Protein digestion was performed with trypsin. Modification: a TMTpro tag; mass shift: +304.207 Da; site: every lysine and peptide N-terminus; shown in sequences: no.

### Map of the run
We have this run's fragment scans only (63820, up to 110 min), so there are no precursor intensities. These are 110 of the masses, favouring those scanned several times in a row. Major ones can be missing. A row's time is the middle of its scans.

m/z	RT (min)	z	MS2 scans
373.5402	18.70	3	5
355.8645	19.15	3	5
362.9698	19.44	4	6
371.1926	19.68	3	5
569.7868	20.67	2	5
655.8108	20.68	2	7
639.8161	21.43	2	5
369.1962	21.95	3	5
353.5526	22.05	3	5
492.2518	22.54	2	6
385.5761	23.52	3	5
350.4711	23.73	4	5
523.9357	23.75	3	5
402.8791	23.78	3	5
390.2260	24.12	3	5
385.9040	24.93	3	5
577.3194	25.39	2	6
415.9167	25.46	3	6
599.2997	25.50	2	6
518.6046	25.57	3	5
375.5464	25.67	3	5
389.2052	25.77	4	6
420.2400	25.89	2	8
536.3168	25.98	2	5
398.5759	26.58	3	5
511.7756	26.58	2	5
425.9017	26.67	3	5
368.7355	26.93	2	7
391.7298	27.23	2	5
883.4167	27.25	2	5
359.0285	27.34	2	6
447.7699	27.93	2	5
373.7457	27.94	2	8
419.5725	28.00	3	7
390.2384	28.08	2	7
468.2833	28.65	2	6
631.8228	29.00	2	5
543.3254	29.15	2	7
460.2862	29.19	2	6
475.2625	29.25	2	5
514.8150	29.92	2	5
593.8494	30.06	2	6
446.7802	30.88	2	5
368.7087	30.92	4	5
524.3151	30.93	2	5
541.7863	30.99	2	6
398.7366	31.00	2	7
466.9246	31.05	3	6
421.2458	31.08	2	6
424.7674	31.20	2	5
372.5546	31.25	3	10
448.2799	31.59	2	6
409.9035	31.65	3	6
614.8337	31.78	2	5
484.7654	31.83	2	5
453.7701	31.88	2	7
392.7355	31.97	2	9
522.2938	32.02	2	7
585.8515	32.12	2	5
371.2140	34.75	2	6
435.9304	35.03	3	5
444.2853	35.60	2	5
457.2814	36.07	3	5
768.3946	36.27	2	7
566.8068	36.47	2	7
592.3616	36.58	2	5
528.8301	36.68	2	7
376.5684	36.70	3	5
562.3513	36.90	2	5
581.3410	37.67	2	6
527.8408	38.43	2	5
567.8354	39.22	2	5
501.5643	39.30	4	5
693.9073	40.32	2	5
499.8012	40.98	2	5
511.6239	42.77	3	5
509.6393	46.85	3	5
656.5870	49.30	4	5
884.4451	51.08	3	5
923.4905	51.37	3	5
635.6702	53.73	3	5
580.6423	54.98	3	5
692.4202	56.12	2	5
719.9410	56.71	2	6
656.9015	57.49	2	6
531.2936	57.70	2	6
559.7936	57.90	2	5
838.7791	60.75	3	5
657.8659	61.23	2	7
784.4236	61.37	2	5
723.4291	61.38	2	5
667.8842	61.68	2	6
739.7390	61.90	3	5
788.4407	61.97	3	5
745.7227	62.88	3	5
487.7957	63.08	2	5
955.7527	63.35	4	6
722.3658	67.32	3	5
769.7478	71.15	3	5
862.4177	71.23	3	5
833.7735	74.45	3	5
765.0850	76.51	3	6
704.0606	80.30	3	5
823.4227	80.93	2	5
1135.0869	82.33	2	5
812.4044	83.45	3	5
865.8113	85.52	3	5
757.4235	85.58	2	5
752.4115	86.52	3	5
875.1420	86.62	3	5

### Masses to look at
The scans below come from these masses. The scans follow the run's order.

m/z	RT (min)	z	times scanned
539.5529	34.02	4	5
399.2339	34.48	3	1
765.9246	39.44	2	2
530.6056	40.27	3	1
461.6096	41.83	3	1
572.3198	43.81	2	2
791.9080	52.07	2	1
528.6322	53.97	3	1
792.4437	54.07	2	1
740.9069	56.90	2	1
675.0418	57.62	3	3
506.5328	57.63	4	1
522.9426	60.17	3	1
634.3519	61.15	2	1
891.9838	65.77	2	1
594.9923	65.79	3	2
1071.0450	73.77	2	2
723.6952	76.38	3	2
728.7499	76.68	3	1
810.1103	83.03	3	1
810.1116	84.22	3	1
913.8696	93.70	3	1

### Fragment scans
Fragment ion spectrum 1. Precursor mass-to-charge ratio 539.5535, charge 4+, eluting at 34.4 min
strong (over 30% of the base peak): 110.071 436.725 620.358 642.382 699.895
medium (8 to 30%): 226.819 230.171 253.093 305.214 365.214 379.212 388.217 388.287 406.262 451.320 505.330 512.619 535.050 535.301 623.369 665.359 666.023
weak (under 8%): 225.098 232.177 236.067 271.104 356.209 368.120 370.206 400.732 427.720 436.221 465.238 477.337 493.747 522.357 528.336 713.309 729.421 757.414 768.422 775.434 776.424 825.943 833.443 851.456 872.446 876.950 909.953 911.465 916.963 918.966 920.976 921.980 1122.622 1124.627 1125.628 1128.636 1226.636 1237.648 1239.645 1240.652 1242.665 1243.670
First choice: TVDHN[+0.9840]GGNKGDK, firm
Interpreted peaks:
imm(H) 110.071
internal-DH-CO 225.098
internal-DH 253.093
whole tag 305.214
internal-DHN[+0.9840] 368.120
b4-H2O++ 370.206
b4++ 379.212
b1 406.262
b5-H2O++ 427.720
b5++ 436.725
y1 451.320
b6++ 465.238
a2 477.337
b7++ 493.747
b2 505.330
y9+++ 512.619
y4++ 528.336
p-H2O++++ 535.050
p-NH3++++ 535.301
b3 620.358
y3 623.369
y7++ 642.382
y8++ 699.895
a4 729.421
b4 757.414
y9++ 768.422
y10++ 825.943
b5 872.446

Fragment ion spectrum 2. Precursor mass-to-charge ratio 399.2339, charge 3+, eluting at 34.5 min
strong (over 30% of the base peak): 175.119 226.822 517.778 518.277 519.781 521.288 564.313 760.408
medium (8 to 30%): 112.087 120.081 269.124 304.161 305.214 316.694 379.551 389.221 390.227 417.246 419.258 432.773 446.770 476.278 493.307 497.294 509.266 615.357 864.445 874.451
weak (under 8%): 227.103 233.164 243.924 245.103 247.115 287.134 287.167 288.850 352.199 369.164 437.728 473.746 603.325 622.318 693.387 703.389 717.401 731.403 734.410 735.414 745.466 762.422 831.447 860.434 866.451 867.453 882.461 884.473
First choice: NGRFIER, firm
Interpreted peaks:
imm(R-NH3) 112.087
imm(F) 120.081
y1 175.119
y2-NH3 287.134
y2 304.161
whole tag 305.214
b3++ 316.694
y5-NH3++ 352.199
y6++ 389.221
b4++ 390.227
y3 417.246
b1 419.258
b5++ 446.770
b2 476.278
y4 564.313
b3-NH3 615.357
y5-NH3 703.389
y6-NH3 760.408
b4-NH3 762.422

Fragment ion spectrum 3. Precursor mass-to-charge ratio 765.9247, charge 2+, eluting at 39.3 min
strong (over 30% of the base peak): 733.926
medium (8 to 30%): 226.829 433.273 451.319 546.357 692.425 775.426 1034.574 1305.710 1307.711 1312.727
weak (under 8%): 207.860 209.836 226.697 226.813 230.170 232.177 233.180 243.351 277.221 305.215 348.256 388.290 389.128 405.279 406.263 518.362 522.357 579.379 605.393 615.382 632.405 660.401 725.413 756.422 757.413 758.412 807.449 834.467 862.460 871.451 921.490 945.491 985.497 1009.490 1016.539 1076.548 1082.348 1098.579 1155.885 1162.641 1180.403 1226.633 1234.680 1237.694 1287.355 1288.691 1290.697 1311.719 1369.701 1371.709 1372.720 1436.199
First choice: QINDSM[+15.9949]AK, firm
Interpreted peaks:
whole tag 305.215
a1 405.279
b1 433.273
y1 451.319
a2 518.362
y2 522.357
b2 546.357
y3-CH4SO 605.393
a3 632.405
b3 660.401
y4-CH4SO 692.425
p-CH4SO++ 733.926
y4 756.422
p-NH3++ 757.413
b4 775.426
y5-CH4SO 807.449
a5 834.467
b5 862.460
y5 871.451
y6-CH4SO 921.490
b6-CH4SO 945.491
y6 985.497
b6 1009.490
b7-CH4SO 1016.539
y7-CH4SO 1034.574
y7 1098.579

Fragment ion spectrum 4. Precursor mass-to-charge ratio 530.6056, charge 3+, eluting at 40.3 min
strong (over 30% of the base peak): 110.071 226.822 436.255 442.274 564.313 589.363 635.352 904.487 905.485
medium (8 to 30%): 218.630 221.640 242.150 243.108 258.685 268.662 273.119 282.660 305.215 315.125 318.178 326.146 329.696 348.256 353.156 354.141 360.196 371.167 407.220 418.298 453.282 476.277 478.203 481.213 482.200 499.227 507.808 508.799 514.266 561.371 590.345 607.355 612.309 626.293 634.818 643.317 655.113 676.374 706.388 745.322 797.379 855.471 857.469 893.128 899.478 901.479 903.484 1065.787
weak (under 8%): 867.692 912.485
First choice: MQAASGQLQQSH, firm
Interpreted peaks:
imm(H) 110.071
y2 243.108
internal-SGQ 273.119
whole tag 305.215
y3-H2O 353.156
y3-NH3 354.141
y3 371.167
b1 436.255
y4-H2O 481.213
y4-NH3 482.200
y4 499.227
b2 564.313
a3 607.355
y5 612.309
b3 635.352
b4 706.388

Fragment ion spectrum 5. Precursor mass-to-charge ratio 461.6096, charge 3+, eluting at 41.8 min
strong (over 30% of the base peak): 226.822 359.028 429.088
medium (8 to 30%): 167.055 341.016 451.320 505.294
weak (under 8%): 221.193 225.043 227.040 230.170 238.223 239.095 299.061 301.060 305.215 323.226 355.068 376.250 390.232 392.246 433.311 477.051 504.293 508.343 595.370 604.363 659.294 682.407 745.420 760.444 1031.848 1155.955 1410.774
First choice: AQ[+0.9840]VPSSGK, firm
Interpreted peaks:
whole tag 305.215
b1 376.250
y5++ 390.232
y1-H2O 433.311
y1 451.320
y7++ 504.293
b2 505.294
y2 508.343
y3 595.370
b3 604.363
y4 682.407

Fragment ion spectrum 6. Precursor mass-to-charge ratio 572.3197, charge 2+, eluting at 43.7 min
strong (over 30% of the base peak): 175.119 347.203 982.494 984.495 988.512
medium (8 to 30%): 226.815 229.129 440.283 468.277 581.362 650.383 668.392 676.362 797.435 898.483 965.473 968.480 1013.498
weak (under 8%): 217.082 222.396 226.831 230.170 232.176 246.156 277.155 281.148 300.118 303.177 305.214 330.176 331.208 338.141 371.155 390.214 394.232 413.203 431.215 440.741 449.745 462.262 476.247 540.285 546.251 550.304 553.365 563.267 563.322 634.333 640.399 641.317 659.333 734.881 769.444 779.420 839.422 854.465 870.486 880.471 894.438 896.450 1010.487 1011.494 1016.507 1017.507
First choice: YLSETAR, firm
Interpreted peaks:
y1 175.119
y2-NH3 229.129
y2 246.156
whole tag 305.214
y3-NH3 330.176
y3 347.203
internal-LSET 431.215
a1 440.283
b1 468.277
y4 476.247
y5-NH3 546.251
a2 553.365
b2 581.362
a3 640.399
b3-H2O 650.383
y6-NH3 659.333
b3 668.392
y6 676.362
a4 769.444
b4-H2O 779.420
b4 797.435
a5 870.486
b5-H2O 880.471
b5 898.483

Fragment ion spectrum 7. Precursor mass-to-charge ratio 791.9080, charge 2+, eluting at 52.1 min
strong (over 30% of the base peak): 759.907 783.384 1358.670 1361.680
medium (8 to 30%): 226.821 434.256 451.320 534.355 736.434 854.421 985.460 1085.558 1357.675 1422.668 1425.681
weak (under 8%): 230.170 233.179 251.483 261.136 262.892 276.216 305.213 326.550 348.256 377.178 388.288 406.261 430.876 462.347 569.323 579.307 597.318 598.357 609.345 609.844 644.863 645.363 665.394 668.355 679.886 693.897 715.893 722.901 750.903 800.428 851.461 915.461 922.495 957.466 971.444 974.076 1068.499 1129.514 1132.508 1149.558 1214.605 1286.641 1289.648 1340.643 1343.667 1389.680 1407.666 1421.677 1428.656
First choice: EYADAMM[+15.9949]K, firm
Interpreted peaks:
whole tag 305.213
a1 406.261
b1 434.256
y1 451.320
y2-CH4SO 534.355
a2 569.323
b2-H2O 579.307
b2 597.318
y2 598.357
y3-CH4SO 665.394
b3 668.355
y4-CH4SO 736.434
p-CH4SO++ 759.907
b4 783.384
y4 800.428
y5-CH4SO 851.461
b5 854.421
y5 915.461
y6-CH4SO 922.495
a6 957.466
b6 985.460
b7-CH4SO 1068.499
y7-CH4SO 1085.558
y7 1149.558

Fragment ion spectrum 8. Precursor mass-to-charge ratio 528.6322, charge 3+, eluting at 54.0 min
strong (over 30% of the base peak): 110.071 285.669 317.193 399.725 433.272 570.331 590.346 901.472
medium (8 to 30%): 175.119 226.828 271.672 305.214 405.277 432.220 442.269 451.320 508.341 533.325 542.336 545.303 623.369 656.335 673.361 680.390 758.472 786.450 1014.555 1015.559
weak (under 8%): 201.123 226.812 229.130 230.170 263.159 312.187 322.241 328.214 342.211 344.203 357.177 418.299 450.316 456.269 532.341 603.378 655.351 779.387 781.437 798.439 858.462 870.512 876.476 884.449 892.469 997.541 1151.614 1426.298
First choice: QHLDIQLDAAR, firm
Interpreted peaks:
imm(H) 110.071
y1 175.119
y2-NH3 229.130
b2++ 285.669
whole tag 305.214
y3 317.193
b3++ 342.211
internal-DIQ 357.177
b4++ 399.725
a1 405.277
y4 432.220
b1 433.272
b5++ 456.269
a2 542.336
y5 545.303
b2 570.331
y6-H2O 655.351
y6-NH3 656.335
y6 673.361
y7 786.450
b4 798.439
y8-NH3 884.449
y8 901.472
y9 1014.555
y9 isotope 1015.559
y10 1151.614

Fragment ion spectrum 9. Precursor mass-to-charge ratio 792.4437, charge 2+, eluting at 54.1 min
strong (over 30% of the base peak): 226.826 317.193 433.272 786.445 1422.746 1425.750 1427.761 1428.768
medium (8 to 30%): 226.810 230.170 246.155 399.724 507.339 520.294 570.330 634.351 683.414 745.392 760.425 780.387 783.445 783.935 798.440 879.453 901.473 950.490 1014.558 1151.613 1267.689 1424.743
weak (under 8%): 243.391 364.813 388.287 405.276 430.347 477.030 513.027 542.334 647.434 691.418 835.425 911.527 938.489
The same neutral mass as scan 8, at another charge and at about the same time. Recurring here: scan 8's b1, b2, b4, y3, y7, y8, y9 and y10.
First choice: QHLDIQLDAAR, firm
Interpreted peaks:
y2 246.155
y3 317.193
a1 405.276
b1 433.272
b6++ 520.294
a2 542.334
b2 570.330
b8++ 634.351
b3 683.414
p-H2O++ 783.445
p-NH3++ 783.935
y7 786.445
b4 798.440
y8 901.473
b5 911.527
y9 1014.558
y10 1151.613
b8 1267.689

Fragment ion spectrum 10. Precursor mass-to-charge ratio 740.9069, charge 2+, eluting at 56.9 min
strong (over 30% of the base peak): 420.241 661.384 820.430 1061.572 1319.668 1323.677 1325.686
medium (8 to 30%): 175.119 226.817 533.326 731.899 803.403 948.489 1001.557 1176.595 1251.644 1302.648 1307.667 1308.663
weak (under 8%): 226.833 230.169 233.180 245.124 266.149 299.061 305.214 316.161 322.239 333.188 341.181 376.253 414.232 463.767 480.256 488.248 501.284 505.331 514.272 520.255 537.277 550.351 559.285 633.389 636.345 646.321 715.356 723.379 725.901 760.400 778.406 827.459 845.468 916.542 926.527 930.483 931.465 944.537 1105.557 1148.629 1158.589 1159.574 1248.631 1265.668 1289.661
First choice: DIQPSVGFASR, firm
Interpreted peaks:
y1 175.119
y2-NH3 245.124
whole tag 305.214
y3-NH3 316.161
y3 333.188
internal-PSVG 341.181
b1 420.241
y4 480.256
internal-PSVGF 488.248
a2 505.331
y5-NH3 520.255
b2 533.326
y5 537.277
internal-PSVGFA 559.285
a3 633.389
y6 636.345
b3 661.384
y7 723.379
p-H2O++ 731.899
y8-NH3 803.403
y8 820.430
b5-H2O 827.459
b5 845.468
a6 916.542
b6-H2O 926.527
y9-H2O 930.483
y9-NH3 931.465
b6 944.537
y9 948.489
b7 1001.557
y10 1061.572
b8 1148.629
b10-NH3 1289.661

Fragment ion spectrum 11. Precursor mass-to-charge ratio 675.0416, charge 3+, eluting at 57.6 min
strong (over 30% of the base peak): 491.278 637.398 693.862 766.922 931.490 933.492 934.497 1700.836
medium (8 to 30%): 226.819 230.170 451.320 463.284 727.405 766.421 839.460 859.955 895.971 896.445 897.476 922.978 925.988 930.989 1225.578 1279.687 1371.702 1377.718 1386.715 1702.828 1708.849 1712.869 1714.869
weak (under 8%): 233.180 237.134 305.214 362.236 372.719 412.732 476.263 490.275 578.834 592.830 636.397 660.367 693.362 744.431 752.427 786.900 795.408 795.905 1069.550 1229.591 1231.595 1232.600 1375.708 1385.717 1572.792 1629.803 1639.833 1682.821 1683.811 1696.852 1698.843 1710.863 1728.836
First choice: GEPRPLTESDWK, firm
Interpreted peaks:
whole tag 305.214
b1 362.236
b4++ 372.719
b5-NH3++ 412.732
y1 451.320
a2 463.284
b2 491.278
b8++ 592.830
y2 637.398
b10++ 693.862
b4-NH3 727.405
b4 744.431
y3 752.427
y10++ 766.922
b11++ 786.900
y4 839.460
y6 1069.550
y8 1279.687
b10 1386.715
b11 1572.792

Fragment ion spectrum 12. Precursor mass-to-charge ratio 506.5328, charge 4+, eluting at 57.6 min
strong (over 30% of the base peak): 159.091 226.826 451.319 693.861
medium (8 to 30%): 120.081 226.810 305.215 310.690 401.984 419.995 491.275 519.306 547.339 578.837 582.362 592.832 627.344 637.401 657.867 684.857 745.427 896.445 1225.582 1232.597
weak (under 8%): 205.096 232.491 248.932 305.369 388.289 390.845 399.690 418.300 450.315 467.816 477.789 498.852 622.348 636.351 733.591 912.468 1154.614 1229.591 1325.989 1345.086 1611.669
The same neutral mass as scan 11, in a different charge state and at about the same time. The peaks in common include scan 11's b2, b8++, b10++, y1 and y2.
First choice: GEPRPLTESDWK, firm
Interpreted peaks:
imm(W) 159.091
whole tag 305.215
y2-NH3++ 310.690
y1 451.319
b6++ 477.789
b2 491.275
b7-H2O++ 519.306
b8++ 592.832
b9-H2O++ 627.344
b9++ 636.351
y2 637.401
b10-H2O++ 684.857
b10++ 693.861

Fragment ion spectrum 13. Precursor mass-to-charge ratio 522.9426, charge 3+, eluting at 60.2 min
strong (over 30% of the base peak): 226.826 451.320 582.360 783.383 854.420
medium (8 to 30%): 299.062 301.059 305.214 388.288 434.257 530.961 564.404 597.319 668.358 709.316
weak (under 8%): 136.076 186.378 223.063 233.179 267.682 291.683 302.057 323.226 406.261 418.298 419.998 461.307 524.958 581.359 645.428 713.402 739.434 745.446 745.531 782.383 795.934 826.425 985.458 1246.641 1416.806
Relative to scan 7, this peptide measures about 16.00 Da lighter. The peaks in common include scan 7's b1, b2, b3, b4, b5, b6 and y1. Moved by the same mass: scan 7's y2 to 582.360.
First choice: EYADAMMK, firm
Interpreted peaks:
imm(Y) 136.076
y2++ 291.683
whole tag 305.214
a1 406.261
b1 434.257
y1 451.320
y2 582.360
b2 597.319
b3 668.358
y3 713.402
b4 783.383
a5 826.425
b5 854.420
b6 985.458

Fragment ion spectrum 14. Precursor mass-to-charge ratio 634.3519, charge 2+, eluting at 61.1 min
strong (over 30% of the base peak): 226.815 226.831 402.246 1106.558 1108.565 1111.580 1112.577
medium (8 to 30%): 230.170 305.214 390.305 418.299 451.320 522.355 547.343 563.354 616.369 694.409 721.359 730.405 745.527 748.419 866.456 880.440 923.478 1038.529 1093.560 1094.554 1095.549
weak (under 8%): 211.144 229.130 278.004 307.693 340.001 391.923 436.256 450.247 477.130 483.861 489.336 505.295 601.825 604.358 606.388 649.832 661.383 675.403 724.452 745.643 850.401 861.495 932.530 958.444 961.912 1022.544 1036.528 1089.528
First choice: LEFGDGVAR, firm
Interpreted peaks:
y2-NH3 229.130
whole tag 305.214
a1 390.305
y4 402.246
b1 418.299
b2 547.343
b3 694.409
y7 721.359
y8 850.401
b5 866.456
b6 923.478
b7 1022.544

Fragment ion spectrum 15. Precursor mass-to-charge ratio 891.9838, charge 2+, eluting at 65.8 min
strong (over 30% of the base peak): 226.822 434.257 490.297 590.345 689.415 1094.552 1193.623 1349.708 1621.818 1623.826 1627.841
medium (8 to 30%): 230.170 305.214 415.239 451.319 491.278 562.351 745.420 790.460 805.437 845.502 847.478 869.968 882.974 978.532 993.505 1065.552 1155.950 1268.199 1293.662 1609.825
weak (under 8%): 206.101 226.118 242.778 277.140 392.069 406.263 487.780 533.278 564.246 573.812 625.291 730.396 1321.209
First choice: EGVVTGMSVETTLR, firm
Interpreted peaks:
whole tag 305.214
a1 406.263
b1 434.257
y4 490.297
b2 491.278
a3 562.351
b3 590.345
b4 689.415
b5 790.460
y7 805.437
b6 847.478
p-H2O++ 882.974
b7 978.532
y9 993.505
b8 1065.552
y10 1094.552
y11 1193.623
b10 1293.662
y13 1349.708

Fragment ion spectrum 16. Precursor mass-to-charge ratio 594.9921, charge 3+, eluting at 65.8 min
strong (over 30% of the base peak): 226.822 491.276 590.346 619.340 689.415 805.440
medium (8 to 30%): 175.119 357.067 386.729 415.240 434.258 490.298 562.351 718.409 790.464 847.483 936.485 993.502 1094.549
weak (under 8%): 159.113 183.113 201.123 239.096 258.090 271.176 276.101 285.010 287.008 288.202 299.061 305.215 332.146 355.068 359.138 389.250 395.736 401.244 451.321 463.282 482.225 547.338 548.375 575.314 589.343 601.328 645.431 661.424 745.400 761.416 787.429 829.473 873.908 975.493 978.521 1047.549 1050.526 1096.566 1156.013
Same neutral mass as scan 15, at another charge and at about the same time. The peaks in common include scan 15's b4, b5, b6, b7, y4, y7, y9 and y10.
First choice: EGVVTGMSVETTLR, firm
Interpreted peaks:
y1 175.119
internal-VT-H2O 183.113
internal-VT 201.123
internal-GMS-H2O 258.090
y2-NH3 271.176
internal-GMS 276.101
y2 288.202
whole tag 305.215
internal-ETT 332.146
y3 389.250
b1 434.258
a2 463.282
y4 490.298
b2 491.276
a3 562.351
b3 590.346
y5-H2O 601.328
y5 619.340
a4 661.424
b4 689.415
y6 718.409
y7-H2O 787.429
b5 790.464
y7 805.440
b6-H2O 829.473
b6 847.483
y8 936.485
y9-H2O 975.493
b7 978.521
y9 993.502
b8-H2O 1047.549
y10 1094.549

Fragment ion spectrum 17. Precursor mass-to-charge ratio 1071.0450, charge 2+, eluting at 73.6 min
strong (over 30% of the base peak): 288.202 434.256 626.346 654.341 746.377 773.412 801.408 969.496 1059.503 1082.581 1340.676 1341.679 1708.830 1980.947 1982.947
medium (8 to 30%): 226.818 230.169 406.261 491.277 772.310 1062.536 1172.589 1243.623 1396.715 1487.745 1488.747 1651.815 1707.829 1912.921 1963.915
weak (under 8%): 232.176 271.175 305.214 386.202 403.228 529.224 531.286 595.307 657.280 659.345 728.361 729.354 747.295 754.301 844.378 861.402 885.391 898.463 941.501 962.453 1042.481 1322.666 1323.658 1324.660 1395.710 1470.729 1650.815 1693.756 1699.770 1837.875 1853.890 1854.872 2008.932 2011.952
First choice: EGYFPALPTDSQQDLR, firm
Interpreted peaks:
y2-NH3 271.175
y2 288.202
whole tag 305.214
y3-NH3 386.202
y3 403.228
a1 406.261
b1 434.256
b2 491.277
internal-PTDSQ 529.224
y4 531.286
internal-PALPTD 595.307
a3 626.346
b3 654.341
internal-PTDSQQ 657.280
y5 659.345
y6-H2O 728.361
y6-NH3 729.354
y6 746.377
a4 773.412
b4 801.408
y7-NH3 844.378
y7 861.402
b5 898.463
a6 941.501
y8 962.453
b6 969.496
y9-NH3 1042.481
y9 1059.503
p-NH3++ 1062.536
b7 1082.581
y10 1172.589
y11 1243.623
y12-H2O 1322.666
y12-NH3 1323.658
y12-NH3 isotope 1324.660
y12 1340.676
y12 isotope 1341.679
b10 1395.710
b10 isotope 1396.715
y13-NH3 1470.729
y13 1487.745
y14 1650.815
y15 1707.829
b14 1853.890

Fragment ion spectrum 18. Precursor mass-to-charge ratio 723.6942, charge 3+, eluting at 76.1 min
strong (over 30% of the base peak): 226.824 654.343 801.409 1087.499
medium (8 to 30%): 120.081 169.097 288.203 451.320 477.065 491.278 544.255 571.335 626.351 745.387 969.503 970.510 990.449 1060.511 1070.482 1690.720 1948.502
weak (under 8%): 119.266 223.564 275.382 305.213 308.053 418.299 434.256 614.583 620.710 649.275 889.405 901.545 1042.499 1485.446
Compared with scan 17, the neutral mass is about 27.99 Da heavier. Recurring here: that scan's b1, b2, b3, b4, b6 and y2. Shifted by that mass: scan 17's y7 to 889.405, y8 to 990.449, y9 to 1087.499.
First choice: EGYFPALPTDS[+27.9949]QQDLR, fair
Interpreted peaks:
imm(F) 120.081
internal-PA 169.097
y2 288.203
whole tag 305.213
b1 434.256
b2 491.278
y9++ 544.255
a3 626.351
b3 654.343
b4 801.409
y7 889.405
b6 969.503
b6 isotope 970.510
y8 990.449
y9-NH3 1070.482
y9 1087.499

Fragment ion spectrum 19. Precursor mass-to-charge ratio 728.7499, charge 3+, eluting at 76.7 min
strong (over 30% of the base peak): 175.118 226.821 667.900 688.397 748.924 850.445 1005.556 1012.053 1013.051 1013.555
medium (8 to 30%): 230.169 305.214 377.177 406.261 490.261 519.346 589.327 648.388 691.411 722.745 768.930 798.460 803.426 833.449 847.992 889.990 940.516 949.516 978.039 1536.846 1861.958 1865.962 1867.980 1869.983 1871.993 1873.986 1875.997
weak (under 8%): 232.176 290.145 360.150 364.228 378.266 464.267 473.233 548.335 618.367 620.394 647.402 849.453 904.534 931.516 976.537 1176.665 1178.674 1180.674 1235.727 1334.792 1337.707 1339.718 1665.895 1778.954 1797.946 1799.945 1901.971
First choice: TLESDVKDVVLSDR, firm
Interpreted peaks:
y1 175.118
y2 290.145
whole tag 305.214
y3-NH3 360.150
y3 377.177
a1 378.266
b1 406.261
y4-NH3 473.233
y4 490.261
b2 519.346
internal-KD 548.335
y5 589.327
y8++ 618.367
a3 620.394
internal-DVK 647.402
b3 648.388
y9++ 667.900
y6 688.397
b7++ 691.411
p-H2O+++ 722.745
b8++ 748.924
y11++ 768.930
b9++ 798.460
y7 803.426
y12++ 833.449
b10++ 847.992
b5 850.445
y13++ 889.990
b11++ 904.534
b6 949.516
b13++ 1005.556
y8 1235.727
y9 1334.792
y11 1536.846
y12 1665.895

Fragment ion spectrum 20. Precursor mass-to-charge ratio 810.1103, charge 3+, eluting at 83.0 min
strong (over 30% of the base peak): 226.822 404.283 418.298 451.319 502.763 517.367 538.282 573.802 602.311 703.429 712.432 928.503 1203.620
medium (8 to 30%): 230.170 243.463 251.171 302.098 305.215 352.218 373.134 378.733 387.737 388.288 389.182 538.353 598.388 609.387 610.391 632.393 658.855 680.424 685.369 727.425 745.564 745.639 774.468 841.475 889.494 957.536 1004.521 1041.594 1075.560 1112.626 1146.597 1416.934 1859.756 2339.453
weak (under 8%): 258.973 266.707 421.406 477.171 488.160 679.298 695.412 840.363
First choice: IVN[+0.9840]AADDAAGLAISENFK, firm
Interpreted peaks:
internal-ADD 302.098
whole tag 305.215
internal-N[+0.9840]AAD 373.134
b1 418.298
y1 451.319
b2 517.367
y2 598.388
b3 632.393
b4 703.429
y3 712.432
b5 774.468
y4 841.475
b6 889.494
y5 928.503
b7 1004.521
y6 1041.594
b8 1075.560
y7 1112.626
b9 1146.597
b10 1203.620

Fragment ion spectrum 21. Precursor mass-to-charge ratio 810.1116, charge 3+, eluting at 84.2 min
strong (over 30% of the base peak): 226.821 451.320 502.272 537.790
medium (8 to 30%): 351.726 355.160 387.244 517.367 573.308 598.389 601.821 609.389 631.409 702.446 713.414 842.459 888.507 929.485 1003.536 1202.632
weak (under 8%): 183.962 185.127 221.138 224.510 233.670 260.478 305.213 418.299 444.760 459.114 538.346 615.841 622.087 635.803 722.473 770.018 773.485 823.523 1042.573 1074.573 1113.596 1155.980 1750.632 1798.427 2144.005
Same precursor as scan 20. A modification may sit on another residue here, which would move the fragments between the two sites. Shared peaks include that scan's b1, b2, y1 and y2.
First choice: IVNAADDAAGLAISEN[+0.9840]FK, firm
Interpreted peaks:
whole tag 305.213
b1 418.299
y1 451.320
b2 517.367
y2 598.389
b3 631.409
b4 702.446
y3 713.414
b5 773.485
y4 842.459
b6 888.507
y5 929.485
b7 1003.536
y6 1042.573
b8 1074.573
b10 1202.632

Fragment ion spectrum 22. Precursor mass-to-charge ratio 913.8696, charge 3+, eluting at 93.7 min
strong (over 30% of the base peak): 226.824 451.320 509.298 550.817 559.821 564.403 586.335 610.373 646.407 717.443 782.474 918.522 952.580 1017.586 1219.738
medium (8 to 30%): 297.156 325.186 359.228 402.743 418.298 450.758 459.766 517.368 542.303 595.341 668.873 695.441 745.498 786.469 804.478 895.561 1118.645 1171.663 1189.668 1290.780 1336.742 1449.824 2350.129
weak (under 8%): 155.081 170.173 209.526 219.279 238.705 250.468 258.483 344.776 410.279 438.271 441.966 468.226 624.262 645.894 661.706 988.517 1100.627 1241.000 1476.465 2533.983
First choice: LVEASNVTAFLAPGIGISMIK, firm
Interpreted peaks:
internal-PG 155.081
internal-PGIG 325.186
b1 418.298
internal-PGIGI 438.271
y1 451.320
b2 517.368
y2 564.403
y9++ 610.373
y10++ 645.894
b3 646.407
y3 695.441
b4 717.443
y4 782.474
b5-H2O 786.469
b5 804.478
y5 895.561
b6 918.522
y6 952.580
b7 1017.586
b8-H2O 1100.627
b8 1118.645
b9-H2O 1171.663
b9 1189.668
y9 1219.738
y10 1290.780
b10 1336.742
b11 1449.824

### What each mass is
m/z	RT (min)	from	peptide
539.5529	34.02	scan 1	TVDHN[+0.9840]GGNKGDK
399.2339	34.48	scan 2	NGRFIER
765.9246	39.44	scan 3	QINDSM[+15.9949]AK
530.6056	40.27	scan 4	MQAASGQLQQSH
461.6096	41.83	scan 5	AQ[+0.9840]VPSSGK
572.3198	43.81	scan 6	YLSETAR
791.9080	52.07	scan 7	EYADAMM[+15.9949]K
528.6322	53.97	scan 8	QHLDIQLDAAR
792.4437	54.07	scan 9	QHLDIQLDAAR
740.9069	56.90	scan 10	DIQPSVGFASR
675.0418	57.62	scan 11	GEPRPLTESDWK
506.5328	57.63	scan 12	GEPRPLTESDWK
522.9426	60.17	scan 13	EYADAMMK
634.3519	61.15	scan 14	LEFGDGVAR
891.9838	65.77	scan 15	EGVVTGMSVETTLR
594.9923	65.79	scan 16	EGVVTGMSVETTLR
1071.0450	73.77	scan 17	EGYFPALPTDSQQDLR
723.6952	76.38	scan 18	EGYFPALPTDS[+27.9949]QQDLR (uncertain)
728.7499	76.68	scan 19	TLESDVKDVVLSDR
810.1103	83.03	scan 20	IVN[+0.9840]AADDAAGLAISENFK
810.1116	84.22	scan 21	IVNAADDAAGLAISEN[+0.9840]FK
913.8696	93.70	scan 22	LVEASNVTAFLAPGIGISMIK